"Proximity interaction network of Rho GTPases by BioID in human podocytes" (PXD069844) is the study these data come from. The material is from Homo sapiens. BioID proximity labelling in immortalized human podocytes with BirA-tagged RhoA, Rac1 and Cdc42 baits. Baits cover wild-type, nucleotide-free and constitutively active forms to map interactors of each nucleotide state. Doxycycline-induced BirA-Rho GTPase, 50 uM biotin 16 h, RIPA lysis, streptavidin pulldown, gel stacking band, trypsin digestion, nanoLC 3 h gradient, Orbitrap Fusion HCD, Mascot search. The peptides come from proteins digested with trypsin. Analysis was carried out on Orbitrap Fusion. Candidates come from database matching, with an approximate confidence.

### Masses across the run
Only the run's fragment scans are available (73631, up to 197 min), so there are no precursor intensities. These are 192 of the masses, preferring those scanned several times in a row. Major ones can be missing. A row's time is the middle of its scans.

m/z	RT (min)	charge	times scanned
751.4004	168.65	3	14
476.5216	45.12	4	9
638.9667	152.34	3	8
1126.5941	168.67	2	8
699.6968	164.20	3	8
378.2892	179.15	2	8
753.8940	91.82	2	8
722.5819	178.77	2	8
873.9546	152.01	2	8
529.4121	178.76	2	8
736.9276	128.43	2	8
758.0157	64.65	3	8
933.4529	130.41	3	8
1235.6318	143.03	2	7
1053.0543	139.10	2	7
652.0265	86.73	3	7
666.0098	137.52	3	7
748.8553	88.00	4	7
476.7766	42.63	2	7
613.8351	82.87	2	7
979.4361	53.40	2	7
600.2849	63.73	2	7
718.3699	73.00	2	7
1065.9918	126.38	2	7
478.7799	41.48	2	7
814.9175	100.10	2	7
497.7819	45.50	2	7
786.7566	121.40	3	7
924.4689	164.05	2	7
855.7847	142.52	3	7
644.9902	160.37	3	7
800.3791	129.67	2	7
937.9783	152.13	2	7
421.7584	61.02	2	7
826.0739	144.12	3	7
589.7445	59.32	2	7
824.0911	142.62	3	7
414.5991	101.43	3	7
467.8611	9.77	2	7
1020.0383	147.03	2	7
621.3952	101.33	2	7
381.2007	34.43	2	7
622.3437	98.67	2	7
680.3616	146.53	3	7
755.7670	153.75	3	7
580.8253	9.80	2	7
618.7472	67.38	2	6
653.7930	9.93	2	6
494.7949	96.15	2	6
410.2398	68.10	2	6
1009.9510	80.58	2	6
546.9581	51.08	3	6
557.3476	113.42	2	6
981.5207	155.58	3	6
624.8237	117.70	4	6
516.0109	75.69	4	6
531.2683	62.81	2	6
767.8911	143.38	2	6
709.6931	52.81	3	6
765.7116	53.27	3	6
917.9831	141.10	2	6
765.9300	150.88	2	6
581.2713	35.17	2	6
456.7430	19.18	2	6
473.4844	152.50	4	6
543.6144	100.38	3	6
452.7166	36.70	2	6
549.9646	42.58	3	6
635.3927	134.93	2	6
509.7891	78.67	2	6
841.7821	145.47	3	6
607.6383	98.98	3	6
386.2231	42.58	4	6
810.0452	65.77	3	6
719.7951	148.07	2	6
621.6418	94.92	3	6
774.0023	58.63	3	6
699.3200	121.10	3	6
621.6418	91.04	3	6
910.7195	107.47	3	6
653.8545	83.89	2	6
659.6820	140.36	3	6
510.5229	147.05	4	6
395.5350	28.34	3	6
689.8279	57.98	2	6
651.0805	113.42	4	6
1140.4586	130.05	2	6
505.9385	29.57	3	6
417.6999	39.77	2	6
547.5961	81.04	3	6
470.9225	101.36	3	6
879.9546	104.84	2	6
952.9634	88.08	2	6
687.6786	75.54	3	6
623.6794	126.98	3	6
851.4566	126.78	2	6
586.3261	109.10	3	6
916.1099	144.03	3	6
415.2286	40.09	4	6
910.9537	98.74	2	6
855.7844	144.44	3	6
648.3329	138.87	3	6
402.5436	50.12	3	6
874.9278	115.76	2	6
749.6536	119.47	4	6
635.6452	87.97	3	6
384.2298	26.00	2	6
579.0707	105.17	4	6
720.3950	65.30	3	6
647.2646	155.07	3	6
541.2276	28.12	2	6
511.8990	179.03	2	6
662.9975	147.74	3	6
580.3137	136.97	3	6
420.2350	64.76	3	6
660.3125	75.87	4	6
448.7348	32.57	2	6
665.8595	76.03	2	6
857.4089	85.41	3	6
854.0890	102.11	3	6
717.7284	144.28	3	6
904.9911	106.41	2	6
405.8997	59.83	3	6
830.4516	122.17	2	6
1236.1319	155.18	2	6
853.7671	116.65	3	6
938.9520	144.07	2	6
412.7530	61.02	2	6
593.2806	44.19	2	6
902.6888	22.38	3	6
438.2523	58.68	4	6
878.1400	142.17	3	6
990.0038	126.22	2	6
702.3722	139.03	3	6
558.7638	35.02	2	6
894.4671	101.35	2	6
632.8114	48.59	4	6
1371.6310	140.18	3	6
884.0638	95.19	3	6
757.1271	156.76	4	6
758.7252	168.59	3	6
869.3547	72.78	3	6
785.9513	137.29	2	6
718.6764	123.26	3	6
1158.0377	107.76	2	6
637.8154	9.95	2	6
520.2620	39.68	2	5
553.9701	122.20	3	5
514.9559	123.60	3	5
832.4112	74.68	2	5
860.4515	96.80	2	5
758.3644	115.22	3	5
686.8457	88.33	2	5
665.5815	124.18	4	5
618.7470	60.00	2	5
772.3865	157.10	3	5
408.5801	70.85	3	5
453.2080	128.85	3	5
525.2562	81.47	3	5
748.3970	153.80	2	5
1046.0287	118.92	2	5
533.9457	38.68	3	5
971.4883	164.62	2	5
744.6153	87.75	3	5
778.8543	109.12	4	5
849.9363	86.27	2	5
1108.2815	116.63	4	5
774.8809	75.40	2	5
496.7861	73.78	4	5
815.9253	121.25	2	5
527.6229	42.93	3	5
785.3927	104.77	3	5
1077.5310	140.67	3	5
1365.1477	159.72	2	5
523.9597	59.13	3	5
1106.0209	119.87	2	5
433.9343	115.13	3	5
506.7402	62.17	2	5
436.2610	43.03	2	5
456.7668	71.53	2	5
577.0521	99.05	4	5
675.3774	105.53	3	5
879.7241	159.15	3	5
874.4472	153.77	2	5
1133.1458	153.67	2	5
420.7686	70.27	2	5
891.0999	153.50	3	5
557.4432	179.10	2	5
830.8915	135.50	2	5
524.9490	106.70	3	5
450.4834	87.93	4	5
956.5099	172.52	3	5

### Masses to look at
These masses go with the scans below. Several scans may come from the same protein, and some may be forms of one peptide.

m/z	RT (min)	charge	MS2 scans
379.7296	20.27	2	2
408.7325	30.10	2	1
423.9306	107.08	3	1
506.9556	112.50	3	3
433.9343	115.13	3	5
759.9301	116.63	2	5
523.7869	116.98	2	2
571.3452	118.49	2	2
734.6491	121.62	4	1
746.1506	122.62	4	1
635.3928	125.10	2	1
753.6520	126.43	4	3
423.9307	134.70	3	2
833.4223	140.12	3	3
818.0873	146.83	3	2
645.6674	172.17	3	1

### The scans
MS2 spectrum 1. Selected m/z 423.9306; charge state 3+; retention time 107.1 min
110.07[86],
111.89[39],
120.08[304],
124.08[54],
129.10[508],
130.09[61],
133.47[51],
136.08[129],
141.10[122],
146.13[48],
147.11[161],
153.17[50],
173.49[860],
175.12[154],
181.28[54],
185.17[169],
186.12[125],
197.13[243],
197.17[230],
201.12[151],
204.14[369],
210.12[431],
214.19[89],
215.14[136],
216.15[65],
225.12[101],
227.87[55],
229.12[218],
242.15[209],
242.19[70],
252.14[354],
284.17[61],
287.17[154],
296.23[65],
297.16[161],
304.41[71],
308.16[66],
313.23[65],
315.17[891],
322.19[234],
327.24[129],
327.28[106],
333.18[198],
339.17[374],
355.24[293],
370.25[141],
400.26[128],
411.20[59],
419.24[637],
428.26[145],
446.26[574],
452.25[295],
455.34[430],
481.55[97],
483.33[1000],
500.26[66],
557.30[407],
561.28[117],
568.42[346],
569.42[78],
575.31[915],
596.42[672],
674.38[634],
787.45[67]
Possible identities: {"KLAGILVELT[+27.9949]GK": "90%"}
From: Bifunctional ligase/repressor BirA (birA, P06709, Escherichia coli), a common contaminant
Labelled peaks: 147.11 = y1, 204.14 = y2, 333.18 = y3, 446.26 = y4, 575.31 = y5, 674.38 = y6, 787.45 = y7, 242.19 = b2, 313.23 = b3, 370.25 = b4, 483.33 = b5, 596.42 = b6, 129.10 = y1-18, 130.09 = y1-17, 186.12 = y2-18, 315.17 = y3-18, 428.26 = y4-18, 557.30 = y5-18, 214.19 = a2, 455.34 = a5, 568.42 = a6, 201.12 = internal VE-28, 229.12 = internal VE, 242.15 = internal LAG, 355.24 = internal LAGI

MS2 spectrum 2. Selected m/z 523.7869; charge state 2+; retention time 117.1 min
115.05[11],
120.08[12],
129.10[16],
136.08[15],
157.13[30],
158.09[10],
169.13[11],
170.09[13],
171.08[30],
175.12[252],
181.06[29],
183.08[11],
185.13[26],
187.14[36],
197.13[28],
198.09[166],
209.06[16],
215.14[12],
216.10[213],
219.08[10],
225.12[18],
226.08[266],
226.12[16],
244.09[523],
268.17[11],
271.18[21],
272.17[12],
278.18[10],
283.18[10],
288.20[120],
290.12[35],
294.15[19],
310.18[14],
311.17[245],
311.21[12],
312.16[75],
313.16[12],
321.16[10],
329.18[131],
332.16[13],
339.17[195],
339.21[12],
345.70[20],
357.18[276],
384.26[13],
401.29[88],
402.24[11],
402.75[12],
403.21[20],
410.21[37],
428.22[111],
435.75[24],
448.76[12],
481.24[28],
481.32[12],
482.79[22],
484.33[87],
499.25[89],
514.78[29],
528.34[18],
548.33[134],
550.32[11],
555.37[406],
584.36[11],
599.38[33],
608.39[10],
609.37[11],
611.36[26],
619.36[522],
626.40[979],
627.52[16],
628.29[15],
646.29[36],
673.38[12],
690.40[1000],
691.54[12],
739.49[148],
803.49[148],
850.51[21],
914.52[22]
Possible identities: {"[+27.9949]-NTLAAM[+15.9949]LIR": "80%", "NT[+27.9949]LAAM[+15.9949]LIR": "10%"}
The peaks do not settle the modification site.
From: Bifunctional ligase/repressor BirA (birA, P06709, Escherichia coli), a common contaminant
Labelled peaks under the best match: 175.12 = y1, 288.20 = y2, 401.29 = y3, 548.33 = y4, 619.36 = y5, 310.18 = y5^2+, 690.40 = y6, 345.70 = y6^2+, 803.49 = y7, 402.24 = y7^2+, 244.09 = b2, 357.18 = b3, 428.22 = b4, 499.25 = b5, 646.29 = b6, 158.09 = y1-17, 271.18 = y2-17, 384.26 = y3-17, 484.33 = y4-64, 555.37 = y5-64, 278.18 = y5-64^2+, 626.40 = y6-64, 673.38 = y6-17, 739.49 = y7-64, 226.08 = b2-18, 339.17 = b3-18, 410.21 = b4-18, 481.24 = b5-18, 115.05 = a1, 216.10 = a2, 329.18 = a3, 514.78 = precursor-18^2+, 157.13 = internal LA-28, 185.13 = internal LA, 187.14 = internal TL-28, 197.13 = internal TL-18, 215.14 = internal TL, 219.08 = internal AM[+15.9949], 290.12 = internal AAM[+15.9949], 332.16 = internal AM[+15.9949]L, 403.21 = internal LAAM[+15.9949], 402.75 = y7^2+ M+1

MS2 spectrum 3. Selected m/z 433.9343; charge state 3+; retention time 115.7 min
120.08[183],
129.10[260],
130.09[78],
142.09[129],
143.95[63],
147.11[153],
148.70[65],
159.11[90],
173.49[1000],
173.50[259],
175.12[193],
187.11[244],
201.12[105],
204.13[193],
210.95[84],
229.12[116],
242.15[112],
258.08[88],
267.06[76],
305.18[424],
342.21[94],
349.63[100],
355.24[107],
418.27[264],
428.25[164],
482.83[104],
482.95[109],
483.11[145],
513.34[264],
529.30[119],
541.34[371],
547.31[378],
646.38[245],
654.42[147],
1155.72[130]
Possible identities: {"K[+58.0055]LAGILVELTGK": "70%"}
From: Bifunctional ligase/repressor BirA (birA, P06709, Escherichia coli), a common contaminant, if the peptide is right
Labelled peaks: 147.11 = y1, 204.13 = y2, 305.18 = y3, 418.27 = y4, 547.31 = y5, 646.38 = y6, 428.25 = b4, 541.34 = b5, 654.42 = b6, 129.10 = y1-18, 130.09 = y1-17, 187.11 = y2-17, 201.12 = y4-17^2+, 529.30 = y5-18, 142.09 = b2-17^2+, 159.11 = a1, 513.34 = a5, 229.12 = internal VE, 242.15 = internal LAG, 355.24 = internal LAGI

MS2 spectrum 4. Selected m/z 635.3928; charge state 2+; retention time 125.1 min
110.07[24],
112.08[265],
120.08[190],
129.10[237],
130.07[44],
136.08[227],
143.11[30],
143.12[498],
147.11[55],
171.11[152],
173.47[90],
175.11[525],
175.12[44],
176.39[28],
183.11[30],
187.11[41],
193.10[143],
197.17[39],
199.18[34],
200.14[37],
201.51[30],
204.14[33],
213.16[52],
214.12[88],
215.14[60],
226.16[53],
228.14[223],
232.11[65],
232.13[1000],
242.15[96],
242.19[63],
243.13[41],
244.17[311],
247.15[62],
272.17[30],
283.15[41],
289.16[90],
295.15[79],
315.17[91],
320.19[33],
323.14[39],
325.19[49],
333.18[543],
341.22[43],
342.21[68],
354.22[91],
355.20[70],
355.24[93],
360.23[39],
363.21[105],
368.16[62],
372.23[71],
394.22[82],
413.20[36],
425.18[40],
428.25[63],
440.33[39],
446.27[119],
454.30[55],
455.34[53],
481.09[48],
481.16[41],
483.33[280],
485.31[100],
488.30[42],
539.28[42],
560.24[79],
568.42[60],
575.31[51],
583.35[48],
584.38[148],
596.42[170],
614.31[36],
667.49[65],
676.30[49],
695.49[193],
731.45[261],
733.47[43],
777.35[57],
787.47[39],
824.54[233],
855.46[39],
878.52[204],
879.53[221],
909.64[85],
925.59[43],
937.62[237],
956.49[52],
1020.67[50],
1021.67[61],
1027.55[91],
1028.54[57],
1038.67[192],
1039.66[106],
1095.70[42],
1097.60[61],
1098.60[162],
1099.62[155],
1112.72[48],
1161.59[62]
Possible identities: no confident match

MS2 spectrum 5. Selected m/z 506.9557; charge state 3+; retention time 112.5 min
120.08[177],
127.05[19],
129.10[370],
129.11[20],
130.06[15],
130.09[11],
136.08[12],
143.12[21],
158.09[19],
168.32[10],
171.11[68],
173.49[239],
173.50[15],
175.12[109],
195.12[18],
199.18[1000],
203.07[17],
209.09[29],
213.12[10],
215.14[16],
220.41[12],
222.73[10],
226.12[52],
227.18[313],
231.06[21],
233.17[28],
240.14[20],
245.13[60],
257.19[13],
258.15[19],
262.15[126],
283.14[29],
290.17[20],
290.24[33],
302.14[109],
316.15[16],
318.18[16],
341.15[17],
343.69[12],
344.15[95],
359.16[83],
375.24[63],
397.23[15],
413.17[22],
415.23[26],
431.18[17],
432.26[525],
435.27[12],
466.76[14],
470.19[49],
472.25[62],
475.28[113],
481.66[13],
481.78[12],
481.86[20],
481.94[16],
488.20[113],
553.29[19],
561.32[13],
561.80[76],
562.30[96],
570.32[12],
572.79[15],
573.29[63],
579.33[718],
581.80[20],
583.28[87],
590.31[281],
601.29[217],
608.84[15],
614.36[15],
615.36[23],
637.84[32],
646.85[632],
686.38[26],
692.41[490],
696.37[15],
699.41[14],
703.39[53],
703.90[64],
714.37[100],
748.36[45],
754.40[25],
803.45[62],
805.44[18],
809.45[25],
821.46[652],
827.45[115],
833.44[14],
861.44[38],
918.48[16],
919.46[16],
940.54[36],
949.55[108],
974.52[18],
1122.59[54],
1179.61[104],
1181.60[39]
Possible identities: unknown

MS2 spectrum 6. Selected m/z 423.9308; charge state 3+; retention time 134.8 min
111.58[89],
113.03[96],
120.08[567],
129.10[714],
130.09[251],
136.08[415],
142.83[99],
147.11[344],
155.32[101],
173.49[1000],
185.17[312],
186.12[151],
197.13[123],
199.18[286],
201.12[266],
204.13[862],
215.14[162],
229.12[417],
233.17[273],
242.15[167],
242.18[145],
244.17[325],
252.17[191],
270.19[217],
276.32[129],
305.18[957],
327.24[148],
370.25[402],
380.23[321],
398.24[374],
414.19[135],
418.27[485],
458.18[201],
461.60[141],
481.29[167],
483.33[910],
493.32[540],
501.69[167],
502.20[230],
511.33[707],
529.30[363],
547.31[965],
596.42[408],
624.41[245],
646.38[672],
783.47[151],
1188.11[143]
Possible identities: {"[+27.9949]-KLAGILVELTGK": "85%"}
From: Bifunctional ligase/repressor BirA (birA, P06709, Escherichia coli), a common contaminant
Labelled peaks: 147.11 = y1, 204.13 = y2, 305.18 = y3, 418.27 = y4, 547.31 = y5, 646.38 = y6, 380.23 = y7^2+, 270.19 = b2, 398.24 = b4, 511.33 = b5, 624.41 = b6, 130.09 = y1-17, 186.12 = y2-18, 201.12 = y4-17^2+, 529.30 = y5-18, 252.17 = b2-18, 493.32 = b5-18, 129.10 = a1, 370.25 = a4, 483.33 = a5, 596.42 = a6, 197.13 = internal LT-18, 215.14 = internal LT, 229.12 = internal VE, 242.15 = internal LAG

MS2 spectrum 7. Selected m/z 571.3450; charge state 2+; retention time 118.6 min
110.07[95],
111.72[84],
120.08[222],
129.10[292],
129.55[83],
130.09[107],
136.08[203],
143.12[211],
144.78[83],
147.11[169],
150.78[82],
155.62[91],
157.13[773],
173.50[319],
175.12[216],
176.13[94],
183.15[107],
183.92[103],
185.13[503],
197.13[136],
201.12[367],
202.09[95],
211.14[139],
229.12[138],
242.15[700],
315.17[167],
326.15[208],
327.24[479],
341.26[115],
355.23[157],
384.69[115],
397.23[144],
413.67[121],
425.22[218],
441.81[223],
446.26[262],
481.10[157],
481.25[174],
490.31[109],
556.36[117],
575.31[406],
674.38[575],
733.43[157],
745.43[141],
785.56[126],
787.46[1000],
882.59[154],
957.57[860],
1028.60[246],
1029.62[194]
Compared with scan 1, the neutral mass is about 128.09 Da lighter. The peaks in common include that scan's y1, y4, y5, y6 and y7. Moved by the same mass: scan 1's b3 to 185.13 (b2 here), b4 to 242.15 (b3 here), b5 to 355.23 (b4 here).
Possible identities: {"LAGILVELT[+27.9949]GK": "85%"}
From: Bifunctional ligase/repressor BirA (birA, P06709, Escherichia coli), a common contaminant
Labelled peaks: 147.11 = y1, 446.26 = y4, 575.31 = y5, 674.38 = y6, 787.46 = y7, 957.57 = y9, 1028.60 = y10, 185.13 = b2, 242.15 = b3, 355.23 = b4, 129.10 = y1-18, 130.09 = y1-17, 315.17 = y3-18, 157.13 = a2, 327.24 = a4, 201.12 = internal VE-28, 229.12 = internal VE

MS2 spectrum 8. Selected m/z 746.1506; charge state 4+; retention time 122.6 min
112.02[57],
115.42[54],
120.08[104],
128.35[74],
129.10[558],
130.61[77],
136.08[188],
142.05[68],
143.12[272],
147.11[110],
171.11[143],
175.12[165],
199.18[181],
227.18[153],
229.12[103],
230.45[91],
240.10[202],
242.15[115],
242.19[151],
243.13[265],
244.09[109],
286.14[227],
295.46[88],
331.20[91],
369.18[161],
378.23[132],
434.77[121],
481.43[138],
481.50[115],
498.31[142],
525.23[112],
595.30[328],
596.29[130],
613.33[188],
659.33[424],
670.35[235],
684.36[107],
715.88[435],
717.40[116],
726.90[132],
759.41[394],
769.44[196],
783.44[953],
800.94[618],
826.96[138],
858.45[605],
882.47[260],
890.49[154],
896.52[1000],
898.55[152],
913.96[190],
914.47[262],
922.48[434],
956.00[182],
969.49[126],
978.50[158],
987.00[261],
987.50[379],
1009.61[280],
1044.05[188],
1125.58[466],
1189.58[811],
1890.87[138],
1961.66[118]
Possible identities: {"GIDKQGALLLEQDGIIKPWM[+15.9949]GGEIS[+27.9949]LR": "75%", "GIDKQGALLLEQDGIIKPW[+15.9949]MGGEIS[+27.9949]LR": "5%"}
The peaks do not settle the modification site.
From: Bifunctional ligase/repressor BirA (birA, P06709, Escherichia coli), a common contaminant, if the peptide is right
Labelled peaks under the best match: 175.12 = y1, 759.41 = y7, 1189.58 = y10, 595.30 = y10^2+, 659.33 = y11^2+, 715.88 = y12^2+, 800.94 = y14^2+, 858.45 = y15^2+, 922.48 = y16^2+, 987.00 = y17^2+, 171.11 = b2, 286.14 = b3, 670.35 = b7, 783.44 = b8, 896.52 = b9, 1009.61 = b10, 498.31 = y4-18, 1125.58 = y10-64, 913.96 = y16-17^2+, 978.50 = y17-17^2+, 143.12 = a2, 199.18 = internal LL-28, 227.18 = internal LL, 229.12 = internal ID, 242.15 = internal GAL, 242.19 = internal IK, 243.13 = internal LE, 244.09 = internal QD, 987.50 = y17^2+ M+1

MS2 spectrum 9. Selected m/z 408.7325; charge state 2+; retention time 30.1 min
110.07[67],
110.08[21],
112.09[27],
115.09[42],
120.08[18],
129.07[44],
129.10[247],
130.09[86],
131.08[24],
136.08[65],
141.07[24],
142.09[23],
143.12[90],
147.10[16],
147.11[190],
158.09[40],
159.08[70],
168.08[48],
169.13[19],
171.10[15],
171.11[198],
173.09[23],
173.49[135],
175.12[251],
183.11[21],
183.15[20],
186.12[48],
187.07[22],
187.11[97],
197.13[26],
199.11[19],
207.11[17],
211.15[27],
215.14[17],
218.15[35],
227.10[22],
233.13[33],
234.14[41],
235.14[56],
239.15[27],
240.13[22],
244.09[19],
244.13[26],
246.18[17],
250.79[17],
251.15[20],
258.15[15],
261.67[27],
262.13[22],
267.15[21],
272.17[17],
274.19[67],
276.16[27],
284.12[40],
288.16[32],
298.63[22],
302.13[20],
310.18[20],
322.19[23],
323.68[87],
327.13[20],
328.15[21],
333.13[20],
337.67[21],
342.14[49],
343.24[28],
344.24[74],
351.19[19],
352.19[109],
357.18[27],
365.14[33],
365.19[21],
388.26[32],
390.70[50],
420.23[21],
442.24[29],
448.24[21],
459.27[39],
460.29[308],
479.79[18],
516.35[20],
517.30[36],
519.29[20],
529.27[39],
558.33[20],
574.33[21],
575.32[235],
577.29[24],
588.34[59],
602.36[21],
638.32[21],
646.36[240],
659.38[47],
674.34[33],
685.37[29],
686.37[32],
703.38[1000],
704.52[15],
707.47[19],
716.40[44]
Possible identities: {"LGADK[+58.0055]VR": "75%"}
From: Bifunctional ligase/repressor BirA (birA, P06709, Escherichia coli), a common contaminant, if the peptide is right
Labelled peaks: 175.12 = y1, 274.19 = y2, 460.29 = y3, 575.32 = y4, 288.16 = y4^2+, 646.36 = y5, 323.68 = y5^2+, 703.38 = y6, 352.19 = y6^2+, 171.11 = b2, 357.18 = b4, 158.09 = y1-17, 685.37 = y6-18, 143.12 = a2, 129.07 = internal GA, 159.08 = internal AD-28, 187.07 = internal AD, 244.09 = internal GAD, 112.09 = imm. R-17

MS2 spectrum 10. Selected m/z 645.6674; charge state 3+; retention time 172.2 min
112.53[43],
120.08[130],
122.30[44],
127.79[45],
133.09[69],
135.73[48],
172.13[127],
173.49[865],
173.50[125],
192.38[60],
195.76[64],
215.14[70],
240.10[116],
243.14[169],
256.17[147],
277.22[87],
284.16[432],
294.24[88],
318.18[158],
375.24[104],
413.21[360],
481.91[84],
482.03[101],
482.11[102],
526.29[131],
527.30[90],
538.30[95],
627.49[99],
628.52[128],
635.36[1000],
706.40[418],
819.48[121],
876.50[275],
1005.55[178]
Possible identities: {"[+27.9949]-AALELFEQEGLAPYLSR": "90%"}
From: Bifunctional ligase/repressor BirA (birA, P06709, Escherichia coli), a common contaminant
Labelled peaks: 375.24 = y3, 538.30 = y4, 635.36 = y5, 318.18 = y5^2+, 706.40 = y6, 819.48 = y7, 876.50 = y8, 1005.55 = y9, 284.16 = b3, 413.21 = b4, 526.29 = b5, 256.17 = a3, 215.14 = internal LE-28, 243.14 = internal LE, 120.08 = imm. F

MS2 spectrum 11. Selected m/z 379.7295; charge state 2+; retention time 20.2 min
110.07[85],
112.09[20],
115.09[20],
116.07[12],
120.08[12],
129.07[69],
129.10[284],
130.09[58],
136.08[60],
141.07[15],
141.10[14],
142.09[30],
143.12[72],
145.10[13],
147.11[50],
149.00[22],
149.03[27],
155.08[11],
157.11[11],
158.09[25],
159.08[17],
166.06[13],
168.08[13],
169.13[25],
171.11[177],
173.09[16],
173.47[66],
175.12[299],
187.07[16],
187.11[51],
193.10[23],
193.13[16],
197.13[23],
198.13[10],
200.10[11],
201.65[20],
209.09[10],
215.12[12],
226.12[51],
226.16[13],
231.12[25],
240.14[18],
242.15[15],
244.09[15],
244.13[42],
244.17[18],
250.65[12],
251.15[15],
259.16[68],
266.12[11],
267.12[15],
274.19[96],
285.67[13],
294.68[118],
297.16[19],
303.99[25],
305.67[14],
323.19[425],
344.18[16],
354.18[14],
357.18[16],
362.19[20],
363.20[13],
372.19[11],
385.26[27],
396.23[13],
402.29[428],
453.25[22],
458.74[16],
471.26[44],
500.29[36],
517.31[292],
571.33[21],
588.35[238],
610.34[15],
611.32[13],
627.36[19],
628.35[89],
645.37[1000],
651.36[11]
Possible identities: {"LGADKVR": "99%"}
From: Bifunctional ligase/repressor BirA (birA, P06709, Escherichia coli), a common contaminant
Labelled peaks: 175.12 = y1, 274.19 = y2, 402.29 = y3, 517.31 = y4, 259.16 = y4^2+, 588.35 = y5, 294.68 = y5^2+, 645.37 = y6, 323.19 = y6^2+, 171.11 = b2, 242.15 = b3, 357.18 = b4, 157.11 = y1-18, 158.09 = y1-17, 385.26 = y3-17, 500.29 = y4-17, 250.65 = y4-17^2+, 571.33 = y5-17, 285.67 = y5-18^2+, 627.36 = y6-18, 628.35 = y6-17, 143.12 = a2, 129.07 = internal GA, 159.08 = internal AD-28, 187.07 = internal AD, 244.13 = internal DK, 112.09 = imm. R-17

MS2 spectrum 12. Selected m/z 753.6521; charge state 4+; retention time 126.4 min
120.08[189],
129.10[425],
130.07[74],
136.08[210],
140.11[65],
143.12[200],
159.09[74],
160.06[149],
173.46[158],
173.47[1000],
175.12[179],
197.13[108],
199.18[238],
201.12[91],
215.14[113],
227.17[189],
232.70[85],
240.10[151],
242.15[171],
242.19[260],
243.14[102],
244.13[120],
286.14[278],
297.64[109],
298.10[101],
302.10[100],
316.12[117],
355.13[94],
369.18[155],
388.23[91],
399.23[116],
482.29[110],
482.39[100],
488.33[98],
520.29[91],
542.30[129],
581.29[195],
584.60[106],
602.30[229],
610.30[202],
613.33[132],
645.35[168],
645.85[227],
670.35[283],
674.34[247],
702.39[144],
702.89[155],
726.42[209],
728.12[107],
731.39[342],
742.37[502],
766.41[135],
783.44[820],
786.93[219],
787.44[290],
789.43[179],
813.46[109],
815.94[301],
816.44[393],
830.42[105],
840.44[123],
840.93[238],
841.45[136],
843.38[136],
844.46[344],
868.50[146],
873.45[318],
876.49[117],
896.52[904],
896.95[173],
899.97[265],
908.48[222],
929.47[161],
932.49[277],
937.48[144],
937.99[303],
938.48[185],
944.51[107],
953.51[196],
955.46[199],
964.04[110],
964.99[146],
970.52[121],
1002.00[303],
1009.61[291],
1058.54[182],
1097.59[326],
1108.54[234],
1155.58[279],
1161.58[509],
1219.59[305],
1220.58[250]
Possible identities: no peptide assigned

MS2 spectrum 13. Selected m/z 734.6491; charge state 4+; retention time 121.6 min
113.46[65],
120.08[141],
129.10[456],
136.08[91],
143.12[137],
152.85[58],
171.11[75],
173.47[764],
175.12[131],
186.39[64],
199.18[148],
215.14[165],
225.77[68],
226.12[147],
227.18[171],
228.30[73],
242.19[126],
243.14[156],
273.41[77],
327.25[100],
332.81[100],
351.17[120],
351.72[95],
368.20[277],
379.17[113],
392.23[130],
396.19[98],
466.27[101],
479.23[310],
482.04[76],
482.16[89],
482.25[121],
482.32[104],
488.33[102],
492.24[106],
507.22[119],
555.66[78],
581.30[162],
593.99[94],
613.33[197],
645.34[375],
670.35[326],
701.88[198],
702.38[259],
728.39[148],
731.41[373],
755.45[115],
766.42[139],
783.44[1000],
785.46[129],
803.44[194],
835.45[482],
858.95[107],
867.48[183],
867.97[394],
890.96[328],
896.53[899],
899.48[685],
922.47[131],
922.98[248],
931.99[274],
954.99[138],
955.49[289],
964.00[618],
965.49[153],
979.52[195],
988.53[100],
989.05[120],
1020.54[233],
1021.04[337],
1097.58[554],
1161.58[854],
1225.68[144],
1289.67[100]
Possible identities: {"GIDKQGALLLEQD[-18.0106]GIIKPWM[+15.9949]GGEISLR": "80%", "GIDKQGALLLEQD[-18.0106]GIIKPW[+15.9949]MGGEISLR": "5%"}
The peaks do not settle the modification site.
From: Bifunctional ligase/repressor BirA (birA, P06709, Escherichia coli), a common contaminant
Labelled peaks under the best match: 175.12 = y1, 488.33 = y4, 731.41 = y7, 1161.58 = y10, 581.30 = y10^2+, 1289.67 = y11, 645.34 = y11^2+, 701.88 = y12^2+, 835.45 = y15^2+, 899.48 = y16^2+, 964.00 = y17^2+, 1020.54 = y18^2+, 171.11 = b2, 670.35 = b7, 783.44 = b8, 392.23 = b8^2+, 896.53 = b9, 1097.58 = y10-64, 1225.68 = y11-64, 867.48 = y16-64^2+, 890.96 = y16-17^2+, 931.99 = y17-64^2+, 954.99 = y17-18^2+, 955.49 = y17-17^2+, 766.42 = b8-17, 143.12 = a2, 755.45 = a8, 199.18 = internal LL-28, 215.14 = internal LE-28, 227.18 = internal LL, 242.19 = internal IK, 243.14 = internal LE, 396.19 = internal QD[-18.0106]GI, 702.38 = y12^2+ M+1, 1021.04 = y18^2+ M+1

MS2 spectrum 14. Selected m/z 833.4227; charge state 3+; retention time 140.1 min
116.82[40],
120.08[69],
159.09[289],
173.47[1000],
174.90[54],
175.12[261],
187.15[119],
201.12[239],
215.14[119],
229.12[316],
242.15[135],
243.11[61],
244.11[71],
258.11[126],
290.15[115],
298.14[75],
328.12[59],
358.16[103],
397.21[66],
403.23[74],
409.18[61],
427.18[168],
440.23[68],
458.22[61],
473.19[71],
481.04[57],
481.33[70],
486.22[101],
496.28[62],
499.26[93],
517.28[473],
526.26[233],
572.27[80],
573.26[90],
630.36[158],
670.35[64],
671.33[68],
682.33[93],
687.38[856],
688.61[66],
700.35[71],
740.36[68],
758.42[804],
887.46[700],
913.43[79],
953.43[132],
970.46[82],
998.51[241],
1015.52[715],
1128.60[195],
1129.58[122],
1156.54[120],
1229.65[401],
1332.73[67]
Possible identities: {"VEES[+27.9949]VVNQGWITLQEAGINLDR": "75%"}
From: Bifunctional ligase/repressor BirA (birA, P06709, Escherichia coli), a common contaminant, if the peptide is right
Labelled peaks: 175.12 = y1, 290.15 = y2, 403.23 = y3, 517.28 = y4, 630.36 = y5, 687.38 = y6, 758.42 = y7, 887.46 = y8, 1015.52 = y9, 1128.60 = y10, 1229.65 = y11, 229.12 = b2, 358.16 = b3, 473.19 = b4, 572.27 = b5, 671.33 = b6, 913.43 = b8, 970.46 = b9, 1156.54 = b10, 670.35 = y6-17, 998.51 = y9-17, 953.43 = b9-17, 201.12 = a2, 187.15 = internal IT-28, 215.14 = internal IT, 242.15 = internal LQ, 243.11 = internal NQ, 244.11 = internal GW, 258.11 = internal QE, 159.09 = imm. W

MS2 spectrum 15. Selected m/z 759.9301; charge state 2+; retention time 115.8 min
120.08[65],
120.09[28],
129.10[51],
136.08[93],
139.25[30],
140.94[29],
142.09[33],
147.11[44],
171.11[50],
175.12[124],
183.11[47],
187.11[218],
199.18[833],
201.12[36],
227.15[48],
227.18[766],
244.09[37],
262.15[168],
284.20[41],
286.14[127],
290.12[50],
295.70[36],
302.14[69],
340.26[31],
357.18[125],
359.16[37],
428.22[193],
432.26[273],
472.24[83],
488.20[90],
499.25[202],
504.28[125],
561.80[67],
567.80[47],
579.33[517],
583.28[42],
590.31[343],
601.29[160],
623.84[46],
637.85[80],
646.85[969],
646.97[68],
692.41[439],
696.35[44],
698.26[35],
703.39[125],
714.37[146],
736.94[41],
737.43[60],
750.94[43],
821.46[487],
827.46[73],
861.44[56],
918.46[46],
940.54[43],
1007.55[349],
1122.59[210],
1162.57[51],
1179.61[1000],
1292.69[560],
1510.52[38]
Possible identities: {"LIIGDK[+58.0055]EIFGISR": "75%"}
From: Bifunctional ligase/repressor BirA (birA, P06709, Escherichia coli), a common contaminant, if the peptide is right
Labelled peaks: 175.12 = y1, 262.15 = y2, 432.26 = y4, 579.33 = y5, 692.41 = y6, 821.46 = y7, 1007.55 = y8, 504.28 = y8^2+, 1122.59 = y9, 561.80 = y9^2+, 1179.61 = y10, 590.31 = y10^2+, 1292.69 = y11, 646.85 = y11^2+, 703.39 = y12^2+, 227.18 = b2, 340.26 = b3, 827.46 = b7, 940.54 = b8, 637.85 = y11-18^2+, 199.18 = a2, 171.11 = internal IG, 183.11 = internal IS-18, 201.12 = internal IS, 284.20 = internal IIG, 286.14 = internal IGD, 302.14 = internal DK[+58.0055], 359.16 = internal GDK[+58.0055], 472.24 = internal IGDK[+58.0055], 488.20 = internal GDK[+58.0055]E, 120.08 = imm. F

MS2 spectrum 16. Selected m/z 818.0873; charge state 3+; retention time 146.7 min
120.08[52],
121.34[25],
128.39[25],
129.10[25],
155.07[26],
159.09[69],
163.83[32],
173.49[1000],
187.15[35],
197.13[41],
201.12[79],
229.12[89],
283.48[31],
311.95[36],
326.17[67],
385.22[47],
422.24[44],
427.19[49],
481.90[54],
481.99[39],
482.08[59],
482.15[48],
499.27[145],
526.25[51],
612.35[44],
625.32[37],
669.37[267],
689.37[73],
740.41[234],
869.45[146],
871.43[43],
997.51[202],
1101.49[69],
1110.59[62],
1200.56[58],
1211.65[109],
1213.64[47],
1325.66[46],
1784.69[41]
Possible identities: {"VEESVVNQGWITLQEAGINLD[-18.0106]R": "40%"}
From: Bifunctional ligase/repressor BirA (birA, P06709, Escherichia coli), a common contaminant, if the peptide is right
Labelled peaks: 385.22 = y3, 499.27 = y4, 612.35 = y5, 669.37 = y6, 740.41 = y7, 869.45 = y8, 997.51 = y9, 1110.59 = y10, 1211.65 = y11, 229.12 = b2, 427.19 = b4-18, 526.25 = b5-18, 625.32 = b6-18, 1325.66 = b12-17, 201.12 = a2, 159.09 = imm. W

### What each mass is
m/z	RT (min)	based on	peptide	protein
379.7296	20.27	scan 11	LGADKVR	birA of Escherichia coli, a contaminant
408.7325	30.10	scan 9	LGADK[+58.0055]VR (uncertain)	birA of Escherichia coli, a contaminant, if the peptide is right
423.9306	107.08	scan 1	KLAGILVELT[+27.9949]GK	birA of Escherichia coli, a contaminant
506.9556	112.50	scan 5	unlabelled	-
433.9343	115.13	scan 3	K[+58.0055]LAGILVELTGK (uncertain)	birA of Escherichia coli, a contaminant, if the peptide is right
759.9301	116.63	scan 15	LIIGDK[+58.0055]EIFGISR (uncertain)	birA of Escherichia coli, a contaminant, if the peptide is right
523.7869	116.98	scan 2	[+27.9949]-NTLAAM[+15.9949]LIR (site uncertain)	birA of Escherichia coli, a contaminant
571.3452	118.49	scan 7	LAGILVELT[+27.9949]GK	birA of Escherichia coli, a contaminant
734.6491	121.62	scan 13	GIDKQGALLLEQD[-18.0106]GIIKPWM[+15.9949]GGEISLR (site uncertain)	birA of Escherichia coli, a contaminant
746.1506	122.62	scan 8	GIDKQGALLLEQDGIIKPWM[+15.9949]GGEIS[+27.9949]LR (uncertain)	birA of Escherichia coli, a contaminant, if the peptide is right
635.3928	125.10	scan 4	unlabelled	-
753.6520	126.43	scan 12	unlabelled	-
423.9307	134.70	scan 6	[+27.9949]-KLAGILVELTGK	birA of Escherichia coli, a contaminant
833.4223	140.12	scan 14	VEES[+27.9949]VVNQGWITLQEAGINLDR (uncertain)	birA of Escherichia coli, a contaminant, if the peptide is right
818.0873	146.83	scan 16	VEESVVNQGWITLQEAGINLD[-18.0106]R (only a guess)	birA of Escherichia coli, a contaminant, if the peptide is right
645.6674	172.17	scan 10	[+27.9949]-AALELFEQEGLAPYLSR	birA of Escherichia coli, a contaminant

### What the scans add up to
- Scans 1, 2, 6, 7, 10, 11 and 13: 6 peptides of Bifunctional ligase/repressor BirA (birA, P06709, Escherichia coli), a common contaminant. These scans cover residues 164-170, 183-194, 236-244, 248-264 and 291-317 of its 321 residues. Scans 3, 8, 9, 14, 15 and 16 may belong here too.